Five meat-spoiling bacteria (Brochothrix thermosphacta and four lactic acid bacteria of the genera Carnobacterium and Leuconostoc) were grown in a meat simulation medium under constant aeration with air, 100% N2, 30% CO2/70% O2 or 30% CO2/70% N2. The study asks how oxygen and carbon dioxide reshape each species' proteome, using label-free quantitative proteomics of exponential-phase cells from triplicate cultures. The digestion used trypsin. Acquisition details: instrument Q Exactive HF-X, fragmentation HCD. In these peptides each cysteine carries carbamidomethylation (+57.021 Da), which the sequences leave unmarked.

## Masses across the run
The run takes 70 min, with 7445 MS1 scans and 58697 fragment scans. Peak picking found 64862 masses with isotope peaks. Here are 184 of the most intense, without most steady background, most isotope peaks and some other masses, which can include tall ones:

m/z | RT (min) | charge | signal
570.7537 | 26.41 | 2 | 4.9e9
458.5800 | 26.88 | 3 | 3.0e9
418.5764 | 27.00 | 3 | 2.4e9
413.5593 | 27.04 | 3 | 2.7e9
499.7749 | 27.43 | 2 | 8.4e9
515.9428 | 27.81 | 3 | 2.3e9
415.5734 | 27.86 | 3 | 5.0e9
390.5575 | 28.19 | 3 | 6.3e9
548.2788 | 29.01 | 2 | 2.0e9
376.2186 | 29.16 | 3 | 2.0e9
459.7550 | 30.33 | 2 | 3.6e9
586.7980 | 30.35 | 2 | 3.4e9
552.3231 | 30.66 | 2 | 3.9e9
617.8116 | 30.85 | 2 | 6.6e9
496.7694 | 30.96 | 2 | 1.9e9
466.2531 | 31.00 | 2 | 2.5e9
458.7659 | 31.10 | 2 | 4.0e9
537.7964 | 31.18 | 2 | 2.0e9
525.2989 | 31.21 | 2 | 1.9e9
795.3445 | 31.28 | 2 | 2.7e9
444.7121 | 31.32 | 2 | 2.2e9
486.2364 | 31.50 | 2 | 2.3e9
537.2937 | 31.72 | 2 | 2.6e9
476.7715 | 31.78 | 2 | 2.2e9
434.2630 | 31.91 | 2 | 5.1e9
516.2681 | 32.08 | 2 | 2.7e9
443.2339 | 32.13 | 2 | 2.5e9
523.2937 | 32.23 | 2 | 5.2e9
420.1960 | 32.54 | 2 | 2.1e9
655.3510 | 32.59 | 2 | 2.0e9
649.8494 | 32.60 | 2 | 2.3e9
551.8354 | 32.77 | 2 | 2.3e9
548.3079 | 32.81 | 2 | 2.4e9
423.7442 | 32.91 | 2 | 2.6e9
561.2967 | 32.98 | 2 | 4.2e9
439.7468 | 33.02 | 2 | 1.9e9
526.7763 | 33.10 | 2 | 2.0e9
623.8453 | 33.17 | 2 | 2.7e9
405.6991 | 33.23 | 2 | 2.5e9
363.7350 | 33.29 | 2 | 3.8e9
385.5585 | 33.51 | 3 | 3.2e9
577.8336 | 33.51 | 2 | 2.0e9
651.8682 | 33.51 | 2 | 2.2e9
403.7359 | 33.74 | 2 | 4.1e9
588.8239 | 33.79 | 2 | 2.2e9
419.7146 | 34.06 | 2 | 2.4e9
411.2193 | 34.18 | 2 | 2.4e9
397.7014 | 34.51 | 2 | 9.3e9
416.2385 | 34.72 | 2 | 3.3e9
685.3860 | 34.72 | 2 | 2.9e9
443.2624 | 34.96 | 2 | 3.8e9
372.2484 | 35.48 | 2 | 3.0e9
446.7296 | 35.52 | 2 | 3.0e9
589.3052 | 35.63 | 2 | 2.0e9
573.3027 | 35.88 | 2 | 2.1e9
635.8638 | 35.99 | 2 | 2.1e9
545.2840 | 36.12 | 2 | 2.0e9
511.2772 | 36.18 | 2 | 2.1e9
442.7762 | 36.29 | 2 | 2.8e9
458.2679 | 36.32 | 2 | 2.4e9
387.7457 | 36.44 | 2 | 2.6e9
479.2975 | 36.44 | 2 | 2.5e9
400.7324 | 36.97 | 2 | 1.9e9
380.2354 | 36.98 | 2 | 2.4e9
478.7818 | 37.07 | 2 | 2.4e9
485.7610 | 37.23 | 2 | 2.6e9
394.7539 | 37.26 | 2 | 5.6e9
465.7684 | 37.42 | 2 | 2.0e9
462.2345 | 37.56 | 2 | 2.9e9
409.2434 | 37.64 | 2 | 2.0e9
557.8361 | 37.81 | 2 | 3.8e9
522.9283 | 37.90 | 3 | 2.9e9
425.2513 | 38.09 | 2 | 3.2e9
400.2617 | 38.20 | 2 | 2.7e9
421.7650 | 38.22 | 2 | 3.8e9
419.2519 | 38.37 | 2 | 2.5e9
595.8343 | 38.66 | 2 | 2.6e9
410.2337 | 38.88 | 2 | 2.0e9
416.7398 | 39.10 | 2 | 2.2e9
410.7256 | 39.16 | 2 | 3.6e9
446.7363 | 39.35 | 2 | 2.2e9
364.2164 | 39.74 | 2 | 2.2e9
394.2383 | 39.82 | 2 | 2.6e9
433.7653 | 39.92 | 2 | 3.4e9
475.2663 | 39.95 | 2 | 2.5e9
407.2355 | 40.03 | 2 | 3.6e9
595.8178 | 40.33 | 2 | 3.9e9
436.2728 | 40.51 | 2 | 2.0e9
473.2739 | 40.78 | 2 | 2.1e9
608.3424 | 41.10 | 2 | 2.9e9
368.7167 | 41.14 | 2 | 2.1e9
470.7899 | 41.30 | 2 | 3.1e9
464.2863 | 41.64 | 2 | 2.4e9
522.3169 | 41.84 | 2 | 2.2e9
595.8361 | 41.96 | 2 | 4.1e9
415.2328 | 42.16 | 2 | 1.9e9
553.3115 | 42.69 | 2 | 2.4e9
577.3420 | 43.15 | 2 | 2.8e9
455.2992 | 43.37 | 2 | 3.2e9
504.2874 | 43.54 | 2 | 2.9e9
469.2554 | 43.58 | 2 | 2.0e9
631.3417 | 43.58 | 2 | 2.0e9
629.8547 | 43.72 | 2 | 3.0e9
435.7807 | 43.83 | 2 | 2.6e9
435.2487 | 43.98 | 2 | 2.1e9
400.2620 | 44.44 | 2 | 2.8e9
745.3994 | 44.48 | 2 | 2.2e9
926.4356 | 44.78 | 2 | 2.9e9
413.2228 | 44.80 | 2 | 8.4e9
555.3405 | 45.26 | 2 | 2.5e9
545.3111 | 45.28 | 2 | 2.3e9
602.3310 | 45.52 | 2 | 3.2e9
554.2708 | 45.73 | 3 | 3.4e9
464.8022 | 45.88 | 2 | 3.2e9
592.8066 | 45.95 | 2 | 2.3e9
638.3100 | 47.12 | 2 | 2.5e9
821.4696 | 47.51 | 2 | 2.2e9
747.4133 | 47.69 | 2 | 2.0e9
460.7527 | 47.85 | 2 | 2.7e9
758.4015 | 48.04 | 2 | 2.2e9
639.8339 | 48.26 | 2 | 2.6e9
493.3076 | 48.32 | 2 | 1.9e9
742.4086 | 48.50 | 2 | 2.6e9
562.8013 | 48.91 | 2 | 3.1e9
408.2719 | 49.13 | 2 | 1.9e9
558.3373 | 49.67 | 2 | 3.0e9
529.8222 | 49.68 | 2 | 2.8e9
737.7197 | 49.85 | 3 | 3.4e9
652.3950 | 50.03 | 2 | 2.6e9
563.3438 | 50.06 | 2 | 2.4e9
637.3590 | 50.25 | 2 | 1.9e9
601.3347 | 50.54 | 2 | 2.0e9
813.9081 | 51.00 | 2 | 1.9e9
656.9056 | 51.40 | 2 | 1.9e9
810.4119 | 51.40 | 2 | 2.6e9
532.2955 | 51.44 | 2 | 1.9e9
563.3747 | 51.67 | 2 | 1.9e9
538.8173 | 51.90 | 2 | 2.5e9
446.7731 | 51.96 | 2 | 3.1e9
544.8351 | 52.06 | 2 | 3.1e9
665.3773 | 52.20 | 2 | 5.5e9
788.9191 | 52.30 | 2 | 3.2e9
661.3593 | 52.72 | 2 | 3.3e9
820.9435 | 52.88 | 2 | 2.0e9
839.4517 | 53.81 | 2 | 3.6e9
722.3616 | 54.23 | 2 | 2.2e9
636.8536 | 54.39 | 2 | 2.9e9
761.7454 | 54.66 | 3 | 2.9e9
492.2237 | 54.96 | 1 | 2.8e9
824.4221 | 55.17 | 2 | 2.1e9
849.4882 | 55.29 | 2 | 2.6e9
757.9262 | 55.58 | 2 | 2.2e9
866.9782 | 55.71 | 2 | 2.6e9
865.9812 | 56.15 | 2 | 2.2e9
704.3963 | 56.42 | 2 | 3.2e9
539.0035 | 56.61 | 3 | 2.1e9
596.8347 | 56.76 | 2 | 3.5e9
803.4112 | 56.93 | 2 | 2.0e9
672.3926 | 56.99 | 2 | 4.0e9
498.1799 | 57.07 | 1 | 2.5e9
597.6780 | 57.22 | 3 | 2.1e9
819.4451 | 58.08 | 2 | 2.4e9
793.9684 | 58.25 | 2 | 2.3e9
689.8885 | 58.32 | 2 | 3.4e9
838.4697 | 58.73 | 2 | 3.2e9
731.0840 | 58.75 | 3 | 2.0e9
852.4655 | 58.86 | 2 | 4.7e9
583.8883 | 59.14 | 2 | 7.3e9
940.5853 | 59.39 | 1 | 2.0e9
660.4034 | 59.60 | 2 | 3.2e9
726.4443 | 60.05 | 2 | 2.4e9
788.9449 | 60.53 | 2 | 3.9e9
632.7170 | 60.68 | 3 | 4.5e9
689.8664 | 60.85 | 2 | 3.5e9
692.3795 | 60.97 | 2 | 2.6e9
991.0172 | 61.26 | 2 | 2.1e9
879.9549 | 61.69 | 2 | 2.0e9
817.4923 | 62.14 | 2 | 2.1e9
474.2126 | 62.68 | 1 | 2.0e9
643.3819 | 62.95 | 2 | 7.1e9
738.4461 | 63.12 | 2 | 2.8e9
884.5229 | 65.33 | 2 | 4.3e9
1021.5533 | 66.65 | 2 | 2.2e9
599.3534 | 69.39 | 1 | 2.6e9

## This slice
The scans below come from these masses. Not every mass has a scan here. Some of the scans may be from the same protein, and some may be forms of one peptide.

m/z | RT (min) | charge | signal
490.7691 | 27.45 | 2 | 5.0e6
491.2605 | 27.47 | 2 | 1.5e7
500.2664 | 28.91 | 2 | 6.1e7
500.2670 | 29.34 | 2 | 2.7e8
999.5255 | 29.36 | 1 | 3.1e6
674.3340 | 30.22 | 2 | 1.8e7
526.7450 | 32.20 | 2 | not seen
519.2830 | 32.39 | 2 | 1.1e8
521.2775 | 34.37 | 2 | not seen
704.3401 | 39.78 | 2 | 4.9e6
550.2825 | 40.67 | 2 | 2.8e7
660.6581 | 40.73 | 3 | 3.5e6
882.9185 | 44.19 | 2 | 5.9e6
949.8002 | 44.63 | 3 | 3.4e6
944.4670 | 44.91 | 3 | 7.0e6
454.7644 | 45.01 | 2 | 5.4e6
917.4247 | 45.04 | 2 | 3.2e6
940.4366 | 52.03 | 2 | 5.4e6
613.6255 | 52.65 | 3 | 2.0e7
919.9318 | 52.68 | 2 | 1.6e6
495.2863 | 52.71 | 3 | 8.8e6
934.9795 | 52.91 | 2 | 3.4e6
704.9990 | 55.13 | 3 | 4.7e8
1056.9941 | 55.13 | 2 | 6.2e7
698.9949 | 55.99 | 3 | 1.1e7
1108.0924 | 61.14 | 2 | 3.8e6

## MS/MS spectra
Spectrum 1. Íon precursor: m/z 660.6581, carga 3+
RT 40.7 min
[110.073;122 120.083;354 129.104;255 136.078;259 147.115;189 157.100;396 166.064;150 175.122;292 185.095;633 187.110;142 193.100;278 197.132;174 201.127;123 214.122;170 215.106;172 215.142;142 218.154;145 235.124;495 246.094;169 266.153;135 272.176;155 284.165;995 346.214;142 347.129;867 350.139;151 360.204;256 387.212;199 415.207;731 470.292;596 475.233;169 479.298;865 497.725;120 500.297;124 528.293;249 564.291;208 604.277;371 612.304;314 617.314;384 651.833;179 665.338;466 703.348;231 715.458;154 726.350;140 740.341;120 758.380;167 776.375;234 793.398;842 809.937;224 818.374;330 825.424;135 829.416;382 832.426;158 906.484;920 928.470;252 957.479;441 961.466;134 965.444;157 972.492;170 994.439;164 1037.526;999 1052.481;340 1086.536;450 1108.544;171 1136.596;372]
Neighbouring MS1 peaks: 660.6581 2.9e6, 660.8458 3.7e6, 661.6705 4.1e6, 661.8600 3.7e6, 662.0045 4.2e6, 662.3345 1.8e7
Identified fragments: 175.122 is y1, 360.204 is y3, 475.233 is y4, 604.277 is y5, 703.348 is y6, 818.374 is y7, 965.444 is y8, 1052.481 is y9, 758.380 is b7, 829.416 is b8, 415.207 is b8(2+), 612.304 is b6-H2O, 350.139 is internal SFD, 120.083 is imm(F)
Putative peptide: KSLDEGQAVSFDVEDGQR
Confidence: 0.99

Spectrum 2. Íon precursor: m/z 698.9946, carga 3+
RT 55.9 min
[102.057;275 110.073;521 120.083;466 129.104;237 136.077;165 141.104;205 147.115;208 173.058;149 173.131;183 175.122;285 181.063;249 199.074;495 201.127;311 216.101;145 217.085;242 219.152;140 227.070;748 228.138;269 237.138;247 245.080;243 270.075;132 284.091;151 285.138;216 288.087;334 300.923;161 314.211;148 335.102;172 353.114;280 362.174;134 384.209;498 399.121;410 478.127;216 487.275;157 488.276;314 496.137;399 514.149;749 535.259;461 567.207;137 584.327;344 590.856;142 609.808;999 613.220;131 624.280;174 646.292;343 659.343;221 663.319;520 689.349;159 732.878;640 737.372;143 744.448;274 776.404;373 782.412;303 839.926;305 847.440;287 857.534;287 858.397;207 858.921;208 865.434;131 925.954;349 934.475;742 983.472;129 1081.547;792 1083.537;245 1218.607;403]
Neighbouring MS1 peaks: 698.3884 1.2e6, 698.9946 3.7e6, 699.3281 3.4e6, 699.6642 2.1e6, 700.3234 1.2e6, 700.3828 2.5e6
Identified fragments: 147.115 is y1, 535.259 is y5, 663.319 is y6, 776.404 is y7, 847.440 is y8, 934.475 is y9, 1081.547 is y10, 1218.607 is y11, 609.808 is y11(2+), 659.343 is y12(2+), 732.878 is y13(2+), 782.412 is y14(2+), 839.926 is y15(2+), 925.954 is y17(2+), 983.472 is y18(2+), 245.080 is b2, 129.104 is y1-H2O, 216.101 is y4-NH3(2+), 646.292 is y6-NH3, 227.070 is b2-H2O, 284.091 is b3-H2O, 399.121 is b4-H2O, 514.149 is b5-H2O, 613.220 is b6-H2O, 102.057 is a1, 217.085 is a2, 173.058 is internal DG, 237.138 is internal VH, 285.138 is internal HF, 288.087 is internal DGD, 362.174 is internal DVF, 384.209 is internal FVH, 110.073 is imm(H), 120.083 is imm(F)
Putative peptide: EDGDDVFVHFSAIQSD[Dehydrated]GFK
Confidence: 0.55
Not ruled out: EDGDDVFVHFSAIQS[Dehydrated]DGFK, 0.35
Localization is not certain.

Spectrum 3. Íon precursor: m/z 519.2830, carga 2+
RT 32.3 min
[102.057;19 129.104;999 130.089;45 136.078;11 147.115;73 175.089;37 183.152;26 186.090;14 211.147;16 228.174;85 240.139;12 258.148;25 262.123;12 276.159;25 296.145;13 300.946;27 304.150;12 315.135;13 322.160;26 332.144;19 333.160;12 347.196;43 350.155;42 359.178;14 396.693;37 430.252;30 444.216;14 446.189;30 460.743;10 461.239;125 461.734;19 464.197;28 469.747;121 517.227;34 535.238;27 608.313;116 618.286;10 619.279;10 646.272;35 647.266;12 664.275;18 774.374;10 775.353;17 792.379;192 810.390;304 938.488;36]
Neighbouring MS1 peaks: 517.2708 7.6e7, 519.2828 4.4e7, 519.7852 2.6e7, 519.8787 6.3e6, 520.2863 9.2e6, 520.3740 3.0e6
Identified fragments: 147.115 is y1, 276.159 is y2, 347.196 is y3, 461.239 is y4, 608.313 is y5, 810.390 is y6, 938.488 is y7, 469.747 is y7(2+), 228.174 is b2, 430.252 is b3, 129.104 is y1-H2O, 130.089 is y1-NH3, 258.148 is y2-H2O, 444.216 is y4-NH3, 296.145 is y5-NH3(2+), 792.379 is y6-H2O, 396.693 is y6-H2O(2+), 460.743 is y7-H2O(2+), 211.147 is b2-NH3, 186.090 is internal NA, 262.123 is internal FN, 315.135 is internal NAE, 322.160 is internal W[Oxidation]F-CO, 333.160 is internal FNA, 350.155 is internal W[Oxidation]F, 464.197 is internal W[Oxidation]FN, 535.238 is internal W[Oxidation]FNA, 102.057 is imm(E)
Putative peptide: VKW[Oxidation]FNAEK
Confidence: 0.90

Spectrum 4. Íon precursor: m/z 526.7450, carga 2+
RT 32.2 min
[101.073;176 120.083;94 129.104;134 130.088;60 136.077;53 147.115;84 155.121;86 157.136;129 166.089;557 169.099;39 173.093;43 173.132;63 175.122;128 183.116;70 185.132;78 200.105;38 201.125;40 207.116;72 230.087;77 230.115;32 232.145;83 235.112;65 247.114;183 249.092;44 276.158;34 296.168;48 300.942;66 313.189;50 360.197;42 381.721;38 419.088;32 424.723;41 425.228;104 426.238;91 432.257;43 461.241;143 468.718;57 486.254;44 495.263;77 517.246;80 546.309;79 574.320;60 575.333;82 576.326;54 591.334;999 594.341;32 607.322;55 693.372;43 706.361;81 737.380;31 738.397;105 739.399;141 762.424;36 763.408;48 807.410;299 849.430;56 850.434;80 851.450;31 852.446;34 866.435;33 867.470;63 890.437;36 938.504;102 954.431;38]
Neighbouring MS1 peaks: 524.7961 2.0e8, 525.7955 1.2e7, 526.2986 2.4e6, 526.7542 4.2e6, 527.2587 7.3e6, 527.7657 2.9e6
Identified fragments: none made
Putative peptide: none found

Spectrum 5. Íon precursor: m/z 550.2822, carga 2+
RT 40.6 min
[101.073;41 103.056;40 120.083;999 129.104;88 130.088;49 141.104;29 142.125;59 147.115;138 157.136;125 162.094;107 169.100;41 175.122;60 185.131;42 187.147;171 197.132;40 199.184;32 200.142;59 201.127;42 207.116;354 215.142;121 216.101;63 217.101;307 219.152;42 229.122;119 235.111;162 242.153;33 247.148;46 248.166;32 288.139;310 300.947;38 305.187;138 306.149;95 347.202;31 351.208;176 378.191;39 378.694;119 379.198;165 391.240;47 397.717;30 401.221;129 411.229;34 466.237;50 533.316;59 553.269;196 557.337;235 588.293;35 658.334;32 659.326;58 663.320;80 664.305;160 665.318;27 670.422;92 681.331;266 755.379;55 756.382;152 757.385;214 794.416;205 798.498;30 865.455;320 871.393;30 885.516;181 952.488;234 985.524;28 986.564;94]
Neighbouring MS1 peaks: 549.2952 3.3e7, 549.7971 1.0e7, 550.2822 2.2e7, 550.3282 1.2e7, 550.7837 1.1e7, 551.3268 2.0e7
Identified fragments: 147.115 is y1, 351.208 is y3, 466.237 is y4, 553.269 is y5, 681.331 is y6, 794.416 is y7, 865.455 is y8, 952.488 is y9, 235.111 is b2, 306.149 is b3, 129.104 is y1-H2O, 130.088 is y1-NH3, 663.320 is y6-H2O, 664.305 is y6-NH3, 217.101 is b2-H2O, 288.139 is b3-H2O, 401.221 is b4-H2O, 207.116 is a2, 157.136 is internal AI-CO, 185.131 is internal AI, 216.101 is internal QS, 242.153 is internal IQ, 101.073 is imm(Q), 120.083 is imm(F)
Putative peptide: FSAIQSDGFK
Confidence: 0.99

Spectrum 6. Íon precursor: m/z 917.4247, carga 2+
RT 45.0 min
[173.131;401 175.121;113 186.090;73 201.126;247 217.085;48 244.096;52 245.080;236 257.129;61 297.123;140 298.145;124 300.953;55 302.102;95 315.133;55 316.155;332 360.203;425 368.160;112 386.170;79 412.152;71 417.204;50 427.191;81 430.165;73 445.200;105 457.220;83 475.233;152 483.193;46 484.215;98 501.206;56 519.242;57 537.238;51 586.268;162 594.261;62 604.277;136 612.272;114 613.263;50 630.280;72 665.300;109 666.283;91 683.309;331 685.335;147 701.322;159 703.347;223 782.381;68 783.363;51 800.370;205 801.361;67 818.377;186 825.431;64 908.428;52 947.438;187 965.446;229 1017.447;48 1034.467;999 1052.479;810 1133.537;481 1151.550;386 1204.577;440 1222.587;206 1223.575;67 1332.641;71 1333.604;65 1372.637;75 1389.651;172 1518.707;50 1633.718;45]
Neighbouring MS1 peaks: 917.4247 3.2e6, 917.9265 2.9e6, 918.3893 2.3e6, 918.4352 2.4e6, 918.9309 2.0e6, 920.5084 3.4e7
Identified fragments: none made
Putative peptide: none found

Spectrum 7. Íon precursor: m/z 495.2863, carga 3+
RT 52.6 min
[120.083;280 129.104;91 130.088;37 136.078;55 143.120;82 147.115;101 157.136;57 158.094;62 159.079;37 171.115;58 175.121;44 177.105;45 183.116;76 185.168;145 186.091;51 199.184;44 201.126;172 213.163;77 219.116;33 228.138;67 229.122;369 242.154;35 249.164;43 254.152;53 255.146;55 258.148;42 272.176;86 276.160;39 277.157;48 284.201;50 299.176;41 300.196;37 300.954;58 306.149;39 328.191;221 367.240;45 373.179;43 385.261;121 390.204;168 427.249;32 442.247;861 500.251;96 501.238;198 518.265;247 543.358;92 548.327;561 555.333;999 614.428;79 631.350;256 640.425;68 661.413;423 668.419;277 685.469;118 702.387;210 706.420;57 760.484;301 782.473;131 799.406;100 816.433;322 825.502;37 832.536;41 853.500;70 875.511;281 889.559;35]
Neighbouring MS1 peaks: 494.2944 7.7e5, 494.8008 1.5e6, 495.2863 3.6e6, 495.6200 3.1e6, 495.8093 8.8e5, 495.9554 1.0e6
Identified fragments: 147.115 is y1, 276.160 is y2, 390.204 is y3, 518.265 is y4, 631.350 is y5, 702.387 is y6, 816.433 is y7, 442.247 is b4, 555.333 is b5, 668.419 is b6, 853.500 is b8, 129.104 is y1-H2O, 130.088 is y1-NH3, 258.148 is y2-H2O, 373.179 is y3-NH3, 500.251 is y4-H2O, 501.238 is y4-NH3, 799.406 is y7-NH3, 640.425 is a6, 825.502 is a8, 143.120 is internal GL-CO, 158.094 is internal NA-CO, 171.115 is internal GL, 186.091 is internal NA, 201.126 is internal LD-CO, 228.138 is internal LN, 229.122 is internal LD, 242.154 is internal LQ, 299.176 is internal LNA
Putative peptide: RGLDILNALQNEK
Confidence: 0.99
Another precursor seems to contribute: TGFAAALVLK, 2+, precursor 495.81. Ions: 159.079 is b2, 306.149 is b3, 614.428 is y6, 685.469 is y7, 832.536 is y8, 889.559 is y9

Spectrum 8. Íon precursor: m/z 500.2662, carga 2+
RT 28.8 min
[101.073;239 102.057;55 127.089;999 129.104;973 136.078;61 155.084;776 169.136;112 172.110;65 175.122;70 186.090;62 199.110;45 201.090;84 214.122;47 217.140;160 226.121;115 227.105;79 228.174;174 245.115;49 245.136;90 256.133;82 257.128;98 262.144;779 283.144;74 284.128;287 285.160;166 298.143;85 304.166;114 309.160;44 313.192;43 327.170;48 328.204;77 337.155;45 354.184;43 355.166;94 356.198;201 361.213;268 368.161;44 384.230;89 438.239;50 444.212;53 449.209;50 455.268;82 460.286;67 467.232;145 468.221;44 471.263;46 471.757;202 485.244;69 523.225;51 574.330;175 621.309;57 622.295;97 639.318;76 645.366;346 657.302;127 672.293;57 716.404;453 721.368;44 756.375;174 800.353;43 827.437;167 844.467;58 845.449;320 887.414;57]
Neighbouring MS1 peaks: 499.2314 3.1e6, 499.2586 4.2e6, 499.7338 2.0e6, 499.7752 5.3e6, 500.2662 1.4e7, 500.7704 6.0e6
Identified fragments: 262.144 is y2, 361.213 is y3, 460.286 is y4, 574.330 is y5, 645.366 is y6, 716.404 is y7, 845.449 is y8, 471.757 is y9(2+), 155.084 is b2, 284.128 is b3, 355.166 is b4, 639.318 is b7, 245.115 is y2-NH3, 827.437 is y8-H2O, 337.155 is b4-H2O, 523.225 is b6-NH3, 621.309 is b7-H2O, 622.295 is b7-NH3, 721.368 is b8-NH3, 127.089 is a2, 256.133 is a3, 327.170 is a4, 186.090 is internal AN, 199.110 is internal PQ[Deamidated]-CO, 201.090 is internal Q[Deamidated]A, 214.122 is internal NV, 227.105 is internal PQ[Deamidated], 228.174 is internal VK, 257.128 is internal AAN, 285.160 is internal ANV, 298.143 is internal PQ[Deamidated]A, 313.192 is internal NVV, 356.198 is internal AANV, 384.230 is internal ANVV
Putative peptide: GPQ[Deamidated]AANVVKD
Confidence: 0.99

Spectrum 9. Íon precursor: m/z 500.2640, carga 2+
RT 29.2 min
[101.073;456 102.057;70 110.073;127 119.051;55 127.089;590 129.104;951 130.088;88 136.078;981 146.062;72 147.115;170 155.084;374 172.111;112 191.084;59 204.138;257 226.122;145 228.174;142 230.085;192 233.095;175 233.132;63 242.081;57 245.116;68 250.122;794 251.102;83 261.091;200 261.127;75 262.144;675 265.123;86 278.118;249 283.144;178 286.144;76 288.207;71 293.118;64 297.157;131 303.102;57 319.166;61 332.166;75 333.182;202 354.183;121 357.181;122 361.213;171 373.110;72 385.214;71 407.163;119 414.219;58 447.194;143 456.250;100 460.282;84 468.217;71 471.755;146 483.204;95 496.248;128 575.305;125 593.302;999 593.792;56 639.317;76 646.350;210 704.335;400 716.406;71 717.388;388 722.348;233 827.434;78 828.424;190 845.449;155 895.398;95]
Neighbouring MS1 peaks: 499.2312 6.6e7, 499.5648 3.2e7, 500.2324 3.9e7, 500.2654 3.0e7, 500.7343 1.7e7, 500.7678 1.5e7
Same precursor as scan 8 and at about the same time. A modification may sit on another residue here, which would move the fragments between the two sites. Recurring here: scan 8's b2, b7, y2, y3, y4, y8 and y9(2+).
Identified fragments: 262.144 is y2, 361.213 is y3, 460.282 is y4, 646.350 is y6, 717.388 is y7, 845.449 is y8, 471.755 is y9(2+), 155.084 is b2, 283.144 is b3, 354.183 is b4, 639.317 is b7, 245.116 is y2-NH3, 827.434 is y8-H2O, 828.424 is y8-NH3, 414.219 is y8-H2O(2+), 127.089 is a2, 286.144 is internal AN[Deamidated]V, 357.181 is internal AAN[Deamidated]V, 385.214 is internal AN[Deamidated]VV, 101.073 is imm(Q)
Putative peptide: GPQAAN[Deamidated]VVKD
Confidence: 0.99

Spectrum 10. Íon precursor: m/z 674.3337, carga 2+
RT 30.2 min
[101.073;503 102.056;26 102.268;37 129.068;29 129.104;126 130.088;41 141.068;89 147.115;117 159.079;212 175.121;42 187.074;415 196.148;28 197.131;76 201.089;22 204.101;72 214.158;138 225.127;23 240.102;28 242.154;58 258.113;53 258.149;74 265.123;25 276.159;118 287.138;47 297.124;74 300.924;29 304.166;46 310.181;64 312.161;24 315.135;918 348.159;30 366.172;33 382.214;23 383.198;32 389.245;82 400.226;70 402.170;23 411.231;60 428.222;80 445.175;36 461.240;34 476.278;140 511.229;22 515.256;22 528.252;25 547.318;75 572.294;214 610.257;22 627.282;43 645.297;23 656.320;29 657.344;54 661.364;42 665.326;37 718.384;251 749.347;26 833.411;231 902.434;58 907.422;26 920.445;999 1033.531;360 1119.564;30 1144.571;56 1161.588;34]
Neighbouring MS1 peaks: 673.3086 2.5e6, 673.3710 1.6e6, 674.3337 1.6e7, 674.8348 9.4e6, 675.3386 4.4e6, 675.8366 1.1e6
Identified fragments: 147.115 is y1, 276.159 is y2, 389.245 is y3, 476.278 is y4, 547.318 is y5, 661.364 is y6, 718.384 is y7, 833.411 is y8, 920.445 is y9, 1033.531 is y10, 1161.588 is y11, 187.074 is b2, 315.135 is b3, 428.222 is b4, 515.256 is b5, 129.104 is y1-H2O, 130.088 is y1-NH3, 258.149 is y2-H2O, 902.434 is y9-H2O, 1144.571 is y11-NH3, 572.294 is y11-H2O(2+), 297.124 is b3-H2O, 159.079 is a2, 287.138 is a3, 400.226 is a4, 665.326 is parent-H2O(2+), 214.158 is internal QI-CO, 240.102 is internal EQ-H2O, 242.154 is internal QI, 258.113 is internal EQ, 101.073 is imm(Q), 102.056 is imm(E)
Putative peptide: GEQISDGNASIEK
Confidence: 0.99

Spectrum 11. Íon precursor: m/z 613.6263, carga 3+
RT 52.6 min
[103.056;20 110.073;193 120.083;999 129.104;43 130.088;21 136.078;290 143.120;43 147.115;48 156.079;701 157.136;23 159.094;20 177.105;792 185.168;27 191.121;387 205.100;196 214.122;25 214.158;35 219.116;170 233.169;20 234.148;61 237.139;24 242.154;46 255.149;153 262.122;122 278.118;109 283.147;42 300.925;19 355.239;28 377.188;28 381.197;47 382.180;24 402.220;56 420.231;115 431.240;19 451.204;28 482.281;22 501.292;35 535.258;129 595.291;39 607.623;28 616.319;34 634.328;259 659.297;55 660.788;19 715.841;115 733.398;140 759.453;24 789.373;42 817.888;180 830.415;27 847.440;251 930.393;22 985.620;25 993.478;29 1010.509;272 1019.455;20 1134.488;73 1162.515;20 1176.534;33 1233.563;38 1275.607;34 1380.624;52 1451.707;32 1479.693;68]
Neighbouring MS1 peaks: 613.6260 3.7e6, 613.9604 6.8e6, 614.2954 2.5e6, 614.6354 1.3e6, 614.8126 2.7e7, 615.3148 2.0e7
Identified fragments: 156.079 is y1, 255.149 is y2, 402.220 is y3, 501.292 is y4, 616.319 is y5, 659.297 is y11(2+), 715.841 is y12(2+), 789.373 is y13(2+), 817.888 is y14(2+), 205.100 is b2, 262.122 is b3, 237.139 is y2-H2O, 660.788 is b12-H2O(2+), 177.105 is a2, 607.623 is parent-H2O(3+), 110.073 is imm(H), 120.083 is imm(F)
Putative peptide: GFGFIEREDGDDVFVH
Confidence: 0.99

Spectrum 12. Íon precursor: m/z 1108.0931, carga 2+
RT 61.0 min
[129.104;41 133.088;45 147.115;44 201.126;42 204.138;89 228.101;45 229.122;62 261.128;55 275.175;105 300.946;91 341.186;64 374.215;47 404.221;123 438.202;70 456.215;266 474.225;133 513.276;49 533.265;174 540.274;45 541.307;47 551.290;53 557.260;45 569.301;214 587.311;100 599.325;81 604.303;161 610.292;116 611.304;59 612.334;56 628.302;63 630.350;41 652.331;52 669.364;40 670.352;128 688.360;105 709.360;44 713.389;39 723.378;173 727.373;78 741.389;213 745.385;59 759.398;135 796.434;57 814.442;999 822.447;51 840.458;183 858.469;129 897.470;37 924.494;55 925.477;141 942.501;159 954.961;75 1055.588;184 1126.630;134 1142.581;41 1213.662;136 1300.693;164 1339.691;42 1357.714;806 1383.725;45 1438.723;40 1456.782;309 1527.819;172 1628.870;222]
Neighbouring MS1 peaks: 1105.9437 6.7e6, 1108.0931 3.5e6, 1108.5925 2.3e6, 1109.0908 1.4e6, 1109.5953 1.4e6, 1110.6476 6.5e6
Identified fragments: 147.115 is y1, 204.138 is y2, 275.175 is y3, 404.221 is y4, 533.265 is y5, 604.303 is y6, 814.442 is y8, 942.501 is y9, 1055.588 is y10, 1126.630 is y11, 1213.662 is y12, 1300.693 is y13, 1357.714 is y14, 1456.782 is y15, 1527.819 is y16, 1628.870 is y17, 229.122 is b2, 474.225 is b5, 587.311 is b6, 688.360 is b7, 759.398 is b8, 858.469 is b9, 129.104 is y1-H2O, 796.434 is y8-H2O, 924.494 is y9-H2O, 925.477 is y9-NH3, 1339.691 is y14-H2O, 456.215 is b5-H2O, 569.301 is b6-H2O, 670.352 is b7-H2O, 741.389 is b8-H2O, 840.458 is b9-H2O, 1142.581 is b13-H2O, 1383.725 is b15-H2O, 201.126 is a2, 540.274 is internal PLAEE
Putative peptide: DLSGTITAVGSSALQPLAEEAGK
Confidence: 0.99

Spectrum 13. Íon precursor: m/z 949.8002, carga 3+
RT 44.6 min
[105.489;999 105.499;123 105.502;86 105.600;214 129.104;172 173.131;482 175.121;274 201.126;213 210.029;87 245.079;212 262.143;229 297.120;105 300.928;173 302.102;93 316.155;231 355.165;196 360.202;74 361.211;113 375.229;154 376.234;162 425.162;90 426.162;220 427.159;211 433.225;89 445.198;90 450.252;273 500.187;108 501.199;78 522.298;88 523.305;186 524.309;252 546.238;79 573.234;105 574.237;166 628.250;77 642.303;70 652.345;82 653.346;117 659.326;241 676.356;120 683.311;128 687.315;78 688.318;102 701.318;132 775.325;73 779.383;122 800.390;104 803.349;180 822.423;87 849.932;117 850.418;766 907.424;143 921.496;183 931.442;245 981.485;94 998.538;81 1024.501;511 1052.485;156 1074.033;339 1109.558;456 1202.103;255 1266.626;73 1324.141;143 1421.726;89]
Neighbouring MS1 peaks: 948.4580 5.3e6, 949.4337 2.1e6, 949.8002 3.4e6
Identified fragments: none made
Putative peptide: unassigned

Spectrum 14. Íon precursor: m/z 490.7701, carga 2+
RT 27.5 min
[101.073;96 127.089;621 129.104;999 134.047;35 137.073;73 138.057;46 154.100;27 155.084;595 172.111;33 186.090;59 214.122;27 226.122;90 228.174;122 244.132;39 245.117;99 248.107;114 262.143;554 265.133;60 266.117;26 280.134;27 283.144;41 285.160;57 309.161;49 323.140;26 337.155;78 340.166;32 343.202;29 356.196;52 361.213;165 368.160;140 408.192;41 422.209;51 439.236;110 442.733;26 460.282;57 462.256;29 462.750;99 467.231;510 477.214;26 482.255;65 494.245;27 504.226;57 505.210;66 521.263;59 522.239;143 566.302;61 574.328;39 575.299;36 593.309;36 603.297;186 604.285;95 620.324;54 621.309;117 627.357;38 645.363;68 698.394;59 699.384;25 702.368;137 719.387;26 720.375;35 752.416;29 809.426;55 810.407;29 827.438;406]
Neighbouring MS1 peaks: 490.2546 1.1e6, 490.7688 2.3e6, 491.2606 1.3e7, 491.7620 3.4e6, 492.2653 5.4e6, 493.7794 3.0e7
Identified fragments: none made
Putative peptide: unknown

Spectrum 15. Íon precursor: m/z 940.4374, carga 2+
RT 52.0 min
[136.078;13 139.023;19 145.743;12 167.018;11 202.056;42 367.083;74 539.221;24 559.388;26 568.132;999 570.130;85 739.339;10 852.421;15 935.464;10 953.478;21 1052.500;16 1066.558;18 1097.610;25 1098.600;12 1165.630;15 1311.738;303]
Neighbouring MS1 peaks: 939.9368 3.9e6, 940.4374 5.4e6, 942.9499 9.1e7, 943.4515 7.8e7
Identified fragments: none made
Putative peptide: unknown

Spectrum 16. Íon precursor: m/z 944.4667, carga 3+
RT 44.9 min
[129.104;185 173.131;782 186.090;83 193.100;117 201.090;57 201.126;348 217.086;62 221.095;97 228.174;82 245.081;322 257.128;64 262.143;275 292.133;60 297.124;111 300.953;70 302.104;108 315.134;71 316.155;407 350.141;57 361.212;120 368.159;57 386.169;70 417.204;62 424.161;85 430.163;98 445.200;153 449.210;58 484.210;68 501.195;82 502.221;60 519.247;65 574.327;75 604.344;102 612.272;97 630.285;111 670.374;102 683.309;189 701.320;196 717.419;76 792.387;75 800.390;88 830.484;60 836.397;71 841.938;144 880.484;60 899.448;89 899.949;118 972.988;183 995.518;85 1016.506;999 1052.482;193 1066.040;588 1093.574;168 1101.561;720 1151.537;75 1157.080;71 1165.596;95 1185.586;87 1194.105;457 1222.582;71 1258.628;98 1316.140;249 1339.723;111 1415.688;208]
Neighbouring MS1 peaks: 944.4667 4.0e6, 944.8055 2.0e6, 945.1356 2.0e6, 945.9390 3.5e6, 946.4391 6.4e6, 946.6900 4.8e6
Relative to scan 8, the neutral mass is about 1831.86 Da heavier. Shared peaks include scan 8's y2, y3 and y5.
Identified fragments: 262.143 is y2, 361.212 is y3, 574.327 is y5, 1339.723 is y13, 670.374 is y13(2+), 841.938 is y16(2+), 899.448 is y17(2+), 972.988 is y18(2+), 1016.506 is y19(2+), 1066.040 is y20(2+), 1101.561 is y21(2+), 1165.596 is y22(2+), 1194.105 is y23(2+), 1258.628 is y24(2+), 1316.140 is y25(2+), 201.126 is b2, 316.155 is b3, 445.200 is b4, 502.221 is b5, 630.285 is b6, 701.320 is b7, 800.390 is b8, 1157.080 is y22-NH3(2+), 1185.586 is y23-NH3(2+), 484.210 is b5-H2O, 612.272 is b6-H2O, 683.309 is b7-H2O, 173.131 is a2, 417.204 is a4, 186.090 is internal GQ, 217.086 is internal DE-CO, 228.174 is internal VK, 245.081 is internal DE, 257.128 is internal GQA, 297.124 is internal EGQ-H2O, 302.104 is internal DEG, 315.134 is internal EGQ, 350.141 is internal SFD, 430.163 is internal DEGQ, 449.210 is internal VSFD, 899.949 is y17(2+) M+1
Putative peptide: SLDEGQAVSFDVEDGQRGPQAANVVKD
Confidence: 0.99

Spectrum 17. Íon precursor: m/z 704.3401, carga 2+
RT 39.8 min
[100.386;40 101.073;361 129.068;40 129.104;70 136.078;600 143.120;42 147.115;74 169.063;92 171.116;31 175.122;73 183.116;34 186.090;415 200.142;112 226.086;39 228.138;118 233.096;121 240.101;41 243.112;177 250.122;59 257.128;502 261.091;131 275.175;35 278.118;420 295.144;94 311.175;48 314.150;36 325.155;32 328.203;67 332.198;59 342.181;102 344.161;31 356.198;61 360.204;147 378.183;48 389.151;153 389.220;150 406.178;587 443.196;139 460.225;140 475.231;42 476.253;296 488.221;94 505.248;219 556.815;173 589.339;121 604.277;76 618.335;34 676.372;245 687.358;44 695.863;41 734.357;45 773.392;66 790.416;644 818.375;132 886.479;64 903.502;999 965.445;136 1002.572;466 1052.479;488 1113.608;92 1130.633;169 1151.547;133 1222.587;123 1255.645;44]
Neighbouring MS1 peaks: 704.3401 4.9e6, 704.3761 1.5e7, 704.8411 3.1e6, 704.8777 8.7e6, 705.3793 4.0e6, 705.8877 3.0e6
Against scan 1, this peptide measures about 572.29 Da lighter. The peaks in common include scan 1's y1, y3, y4, y5, y7, y8 and y9. Moved by the same mass: that scan's b7 to 186.090 (b2 here), b8 to 257.128 (b3 here).
Identified fragments: 175.122 is y1, 360.204 is y3, 475.231 is y4, 604.277 is y5, 818.375 is y7, 965.445 is y8, 1052.479 is y9, 1151.547 is y10, 1222.587 is y11, 186.090 is b2, 257.128 is b3, 356.198 is b4, 169.063 is b2-NH3, 240.101 is b3-NH3, 328.203 is a4, 101.073 is imm(Q)
Putative peptide: GQAVSFDVEDGQR
Confidence: 0.99

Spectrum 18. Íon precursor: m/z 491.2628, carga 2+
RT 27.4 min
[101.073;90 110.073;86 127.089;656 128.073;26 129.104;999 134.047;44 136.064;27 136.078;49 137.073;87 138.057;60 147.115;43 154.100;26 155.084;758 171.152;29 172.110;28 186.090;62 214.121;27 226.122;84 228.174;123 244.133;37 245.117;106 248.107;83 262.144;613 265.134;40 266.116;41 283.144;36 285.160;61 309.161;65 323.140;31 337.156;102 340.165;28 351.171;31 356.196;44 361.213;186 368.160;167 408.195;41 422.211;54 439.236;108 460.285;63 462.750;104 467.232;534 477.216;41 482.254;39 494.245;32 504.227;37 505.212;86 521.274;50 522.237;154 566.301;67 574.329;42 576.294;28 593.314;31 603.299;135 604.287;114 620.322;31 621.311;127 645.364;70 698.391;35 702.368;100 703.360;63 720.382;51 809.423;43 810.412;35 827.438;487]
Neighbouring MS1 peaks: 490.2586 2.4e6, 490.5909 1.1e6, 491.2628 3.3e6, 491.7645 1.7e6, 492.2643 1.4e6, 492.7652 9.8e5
Relative to scan 9, this peptide measures about 18.00 Da lighter. Recurring here: that scan's b2, y2, y3 and y4. Moved by the same mass, divided by the ion's charge: that scan's b7 to 621.311, y8 to 827.438, y9(2+) to 462.750.
Identified fragments: 134.047 is y1, 262.144 is y2, 361.213 is y3, 460.285 is y4, 574.329 is y5, 645.364 is y6, 827.438 is y8, 462.750 is y9(2+), 155.084 is b2, 266.116 is b3, 337.156 is b4, 408.195 is b5, 522.237 is b6, 621.311 is b7, 720.382 is b8, 244.133 is y2-H2O, 245.117 is y2-NH3, 698.391 is y7-H2O, 809.423 is y8-H2O, 810.412 is y8-NH3, 137.073 is b2-H2O, 248.107 is b3-H2O, 504.227 is b6-H2O, 505.212 is b6-NH3, 603.299 is b7-H2O, 604.287 is b7-NH3, 702.368 is b8-H2O, 127.089 is a2, 309.161 is a4, 494.245 is a6, 593.314 is a7, 482.254 is parent-H2O(2+), 186.090 is internal AN, 214.121 is internal NV, 228.174 is internal VK, 285.160 is internal ANV, 351.171 is internal PQ[Ammonia-loss]AA, 356.196 is internal AANV, 368.160 is internal Q[Ammonia-loss]AAN
Putative peptide: GPQ[Ammonia-loss]AANVVKD
Confidence: 0.75

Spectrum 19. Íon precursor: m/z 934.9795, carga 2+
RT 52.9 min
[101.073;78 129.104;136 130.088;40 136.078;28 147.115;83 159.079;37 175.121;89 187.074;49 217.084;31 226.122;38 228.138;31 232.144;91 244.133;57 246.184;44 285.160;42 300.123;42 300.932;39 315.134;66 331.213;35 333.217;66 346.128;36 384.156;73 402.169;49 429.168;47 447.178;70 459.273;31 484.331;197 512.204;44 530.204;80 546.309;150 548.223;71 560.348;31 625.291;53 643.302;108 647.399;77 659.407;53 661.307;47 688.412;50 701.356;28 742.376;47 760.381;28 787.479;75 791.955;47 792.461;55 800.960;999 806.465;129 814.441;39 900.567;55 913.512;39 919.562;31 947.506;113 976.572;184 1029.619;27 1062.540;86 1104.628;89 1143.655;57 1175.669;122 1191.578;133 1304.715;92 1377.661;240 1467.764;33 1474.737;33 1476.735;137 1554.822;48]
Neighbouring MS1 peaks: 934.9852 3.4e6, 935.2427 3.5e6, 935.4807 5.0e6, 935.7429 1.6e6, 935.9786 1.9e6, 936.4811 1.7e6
Identified fragments: 175.121 is y1, 232.144 is y2, 331.213 is y3, 459.273 is y4, 546.309 is y5, 806.465 is y7, 976.572 is y9, 1104.628 is y10, 1175.669 is y11, 1304.715 is y12, 1554.822 is y14, 187.074 is b2, 315.134 is b3, 402.169 is b4, 384.156 is b4-H2O, 159.079 is a2, 285.160 is internal QVG, 101.073 is imm(Q), 136.078 is imm(Y)
Putative peptide: DAQSYEAQGLFISQVGR
Confidence: 0.90

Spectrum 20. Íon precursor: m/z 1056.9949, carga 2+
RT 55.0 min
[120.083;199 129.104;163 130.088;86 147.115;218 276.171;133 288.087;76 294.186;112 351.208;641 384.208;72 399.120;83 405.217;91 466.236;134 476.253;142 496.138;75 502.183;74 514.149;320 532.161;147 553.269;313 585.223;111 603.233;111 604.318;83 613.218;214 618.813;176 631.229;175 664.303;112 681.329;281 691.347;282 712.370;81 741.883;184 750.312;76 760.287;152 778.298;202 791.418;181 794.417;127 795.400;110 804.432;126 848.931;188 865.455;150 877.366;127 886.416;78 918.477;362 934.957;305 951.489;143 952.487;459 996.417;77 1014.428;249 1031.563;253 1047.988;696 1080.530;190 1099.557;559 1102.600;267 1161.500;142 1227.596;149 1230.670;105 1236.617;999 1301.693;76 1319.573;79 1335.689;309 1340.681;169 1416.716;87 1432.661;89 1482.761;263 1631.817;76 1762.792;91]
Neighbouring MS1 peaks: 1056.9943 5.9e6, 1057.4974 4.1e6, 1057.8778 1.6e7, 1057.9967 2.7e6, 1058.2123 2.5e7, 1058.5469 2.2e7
Relative to scan 5, this peptide measures about 1013.43 Da heavier. Recurring here: scan 5's y1, y3, y4, y5, y6, y7, y8 and y9. Moved by the same mass: scan 5's b3 to 1319.573 (b12 here).
Identified fragments: 147.115 is y1, 294.186 is y2, 351.208 is y3, 466.236 is y4, 553.269 is y5, 681.329 is y6, 794.417 is y7, 865.455 is y8, 952.487 is y9, 1099.557 is y10, 1236.617 is y11, 618.813 is y11(2+), 1335.689 is y12, 1482.761 is y13, 741.883 is y13(2+), 791.418 is y14(2+), 848.931 is y15(2+), 934.957 is y17(2+), 532.161 is b5, 631.229 is b6, 778.298 is b7, 877.366 is b8, 1014.428 is b9, 1161.500 is b10, 1319.573 is b12, 1432.661 is b13, 1762.792 is b16, 129.104 is y1-H2O, 130.088 is y1-NH3, 664.303 is y6-NH3, 399.120 is b4-H2O, 514.149 is b5-H2O, 613.218 is b6-H2O, 760.287 is b7-H2O, 996.417 is b9-H2O, 603.233 is a6, 1047.988 is parent-H2O(2+), 288.087 is internal DGD, 384.208 is internal FVH, 120.083 is imm(F)
Putative peptide: EDGDDVFVHFSAIQSDGFK
Confidence: 0.99
Another precursor seems to contribute: MIEHGVQGVEFITVNTDAQALNLSQAETR, 3+, precursor 1057.88. Ions: 276.171 is y2, 405.217 is y3, 476.253 is y4, 691.347 is y6, 804.432 is y7, 918.477 is y8, 951.489 is b9, 1031.563 is y9, 1080.530 is b10, 1102.600 is y10, 1227.596 is b11, 1301.693 is y12, 1340.681 is b12, 1631.817 is y15

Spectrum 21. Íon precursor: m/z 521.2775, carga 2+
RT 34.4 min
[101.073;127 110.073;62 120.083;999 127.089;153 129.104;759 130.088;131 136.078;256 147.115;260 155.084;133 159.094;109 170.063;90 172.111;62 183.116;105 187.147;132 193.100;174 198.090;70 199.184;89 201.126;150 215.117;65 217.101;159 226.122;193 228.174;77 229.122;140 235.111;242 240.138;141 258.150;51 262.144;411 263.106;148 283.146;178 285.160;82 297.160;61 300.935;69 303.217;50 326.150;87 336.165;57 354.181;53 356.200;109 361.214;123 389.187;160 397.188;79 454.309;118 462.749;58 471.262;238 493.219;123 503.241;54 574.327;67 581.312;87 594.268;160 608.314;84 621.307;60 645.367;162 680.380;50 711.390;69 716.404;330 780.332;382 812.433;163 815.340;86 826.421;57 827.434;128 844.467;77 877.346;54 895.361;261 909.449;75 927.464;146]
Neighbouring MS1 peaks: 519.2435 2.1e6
Against scan 8, the neutral mass is about 42.02 Da heavier. The peaks in common include that scan's y2, y3, y5, y6 and y7. Shifted by that mass: scan 8's b3 to 326.150, b4 to 397.188.
Identified fragments: 262.144 is y2, 361.214 is y3, 574.327 is y5, 645.367 is y6, 716.404 is y7, 844.467 is y8, 471.262 is y9(2+), 198.090 is b2, 326.150 is b3, 397.188 is b4, 827.434 is y8-NH3, 462.749 is y9-NH3(2+), 101.073 is imm(Q)
Putative peptide: [Carbamyl]-GPQAANVVKD
Confidence: 0.85

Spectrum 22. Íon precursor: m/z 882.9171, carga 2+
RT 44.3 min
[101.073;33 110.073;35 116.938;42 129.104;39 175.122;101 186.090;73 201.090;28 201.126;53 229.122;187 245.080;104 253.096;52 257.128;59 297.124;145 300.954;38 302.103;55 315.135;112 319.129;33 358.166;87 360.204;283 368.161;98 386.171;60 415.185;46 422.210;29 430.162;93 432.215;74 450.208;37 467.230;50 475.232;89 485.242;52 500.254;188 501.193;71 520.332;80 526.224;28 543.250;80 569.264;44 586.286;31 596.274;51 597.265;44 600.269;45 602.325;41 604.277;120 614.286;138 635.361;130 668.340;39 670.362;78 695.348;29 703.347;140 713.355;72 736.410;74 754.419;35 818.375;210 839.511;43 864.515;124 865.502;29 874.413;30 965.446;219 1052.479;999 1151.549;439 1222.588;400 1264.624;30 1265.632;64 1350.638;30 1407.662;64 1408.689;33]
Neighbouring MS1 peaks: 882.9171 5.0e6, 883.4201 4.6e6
Against scan 1, this peptide measures about 215.13 Da lighter. The peaks in common include scan 1's y1, y3, y4, y5, y6, y7, y8 and y9. Moved by the same mass: that scan's b7 to 543.250 (b5 here), b8 to 614.286 (b6 here).
Identified fragments: 175.122 is y1, 360.204 is y3, 475.232 is y4, 604.277 is y5, 703.347 is y6, 818.375 is y7, 965.446 is y8, 1052.479 is y9, 1151.549 is y10, 1222.588 is y11, 1350.638 is y12, 1407.662 is y13, 229.122 is b2, 358.166 is b3, 415.185 is b4, 543.250 is b5, 614.286 is b6, 713.355 is b7, 526.224 is b5-NH3, 596.274 is b6-H2O, 597.265 is b6-NH3, 695.348 is b7-H2O, 201.126 is a2, 186.090 is internal GQ, 245.080 is internal DE, 257.128 is internal GQA, 297.124 is internal EGQ-H2O, 302.103 is internal DEG, 315.135 is internal EGQ, 386.171 is internal EGQA, 430.162 is internal DEGQ, 101.073 is imm(Q)
Putative peptide: LDEGQAVSFDVEDGQR
Confidence: 0.99

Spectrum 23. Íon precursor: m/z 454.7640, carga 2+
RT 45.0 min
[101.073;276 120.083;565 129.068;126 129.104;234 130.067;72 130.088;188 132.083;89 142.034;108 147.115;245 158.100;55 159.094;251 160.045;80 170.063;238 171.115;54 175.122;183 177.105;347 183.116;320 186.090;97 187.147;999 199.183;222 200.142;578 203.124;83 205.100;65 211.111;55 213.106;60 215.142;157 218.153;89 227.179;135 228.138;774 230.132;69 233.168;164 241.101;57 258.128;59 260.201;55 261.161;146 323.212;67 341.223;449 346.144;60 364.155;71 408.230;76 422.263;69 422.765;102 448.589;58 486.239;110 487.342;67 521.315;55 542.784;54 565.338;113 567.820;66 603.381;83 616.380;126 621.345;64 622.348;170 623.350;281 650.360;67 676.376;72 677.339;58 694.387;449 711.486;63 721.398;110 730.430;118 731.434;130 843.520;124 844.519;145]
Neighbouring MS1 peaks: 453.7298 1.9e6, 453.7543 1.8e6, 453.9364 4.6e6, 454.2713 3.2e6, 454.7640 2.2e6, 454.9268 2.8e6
Identified fragments: 147.115 is y1, 218.153 is y2, 565.338 is y5, 694.387 is y6, 215.142 is b2, 129.104 is y1-H2O, 130.088 is y1-NH3, 200.142 is y2-H2O, 676.376 is y6-H2O, 187.147 is a2, 346.144 is internal ESF-H2O, 364.155 is internal ESF, 120.083 is imm(F)
Putative peptide: TIESFLAK
Confidence: 0.95

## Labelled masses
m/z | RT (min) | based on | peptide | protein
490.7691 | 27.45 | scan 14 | not assigned | -
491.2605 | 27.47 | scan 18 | GPQ[Ammonia-loss]AANVVKD (uncertain) | cspC, if the peptide is right
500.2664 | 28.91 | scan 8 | GPQ[Deamidated]AANVVKD | cspC
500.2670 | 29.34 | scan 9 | GPQAAN[Deamidated]VVKD | cspC
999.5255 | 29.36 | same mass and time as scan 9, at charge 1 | GPQAAN[Deamidated]VVKD | cspC
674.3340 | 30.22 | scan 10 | GEQISDGNASIEK | Copper resistance protein CopC (A0A1D2LUU7)
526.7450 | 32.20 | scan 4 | not assigned | -
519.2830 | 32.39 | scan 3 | VKW[Oxidation]FNAEK | cspC
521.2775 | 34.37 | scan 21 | [Carbamyl]-GPQAANVVKD | cspC
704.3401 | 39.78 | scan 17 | GQAVSFDVEDGQR | cspC
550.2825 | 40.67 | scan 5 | FSAIQSDGFK | cspC
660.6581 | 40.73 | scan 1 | KSLDEGQAVSFDVEDGQR | cspC
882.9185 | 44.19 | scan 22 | LDEGQAVSFDVEDGQR | cspC
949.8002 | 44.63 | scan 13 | not assigned | -
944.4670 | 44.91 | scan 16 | SLDEGQAVSFDVEDGQRGPQAANVVKD | cspC
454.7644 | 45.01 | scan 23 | TIESFLAK | PIN/TRAM domain-containing protein (A0A1D2JVE8)
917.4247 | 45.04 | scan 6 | not assigned | -
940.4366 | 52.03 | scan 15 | not assigned | -
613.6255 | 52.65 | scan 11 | GFGFIEREDGDDVFVH | cspC
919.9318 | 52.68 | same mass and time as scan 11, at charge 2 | GFGFIEREDGDDVFVH | cspC
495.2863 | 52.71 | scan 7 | RGLDILNALQNEK | PIN/TRAM domain-containing protein (A0A1D2JVE8)
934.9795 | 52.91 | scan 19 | DAQSYEAQGLFISQVGR | Copper resistance protein CopC (A0A1D2LUU7)
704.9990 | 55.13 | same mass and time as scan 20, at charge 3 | EDGDDVFVHFSAIQSDGFK | cspC
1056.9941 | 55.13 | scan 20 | EDGDDVFVHFSAIQSDGFK | cspC
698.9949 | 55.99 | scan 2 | EDGDDVFVHFSAIQSD[Dehydrated]GFK (site uncertain) | cspC
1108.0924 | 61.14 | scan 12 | DLSGTITAVGSSALQPLAEEAGK | pstS

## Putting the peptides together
- Scans 1, 2, 3, 5, 8, 9, 11, 16, 17, 20, 21 and 22: 9 peptides of Cold-shock protein (cspC, A0A1D2KNC0). These scans cover residues 6-66 of its 66 residues. Scan 18 may belong here too.
- Scans 7 and 23: 2 peptides of PIN/TRAM domain-containing protein (BTBSAS_270005, A0A1D2JVE8). These scans cover residues 69-76 and 219-231 of its 360 residues.
- Scans 10 and 19: 2 peptides of Copper resistance protein CopC (CNY62_04040, A0A1D2LUU7). These scans cover residues 78-90 and 513-529 of its 554 residues.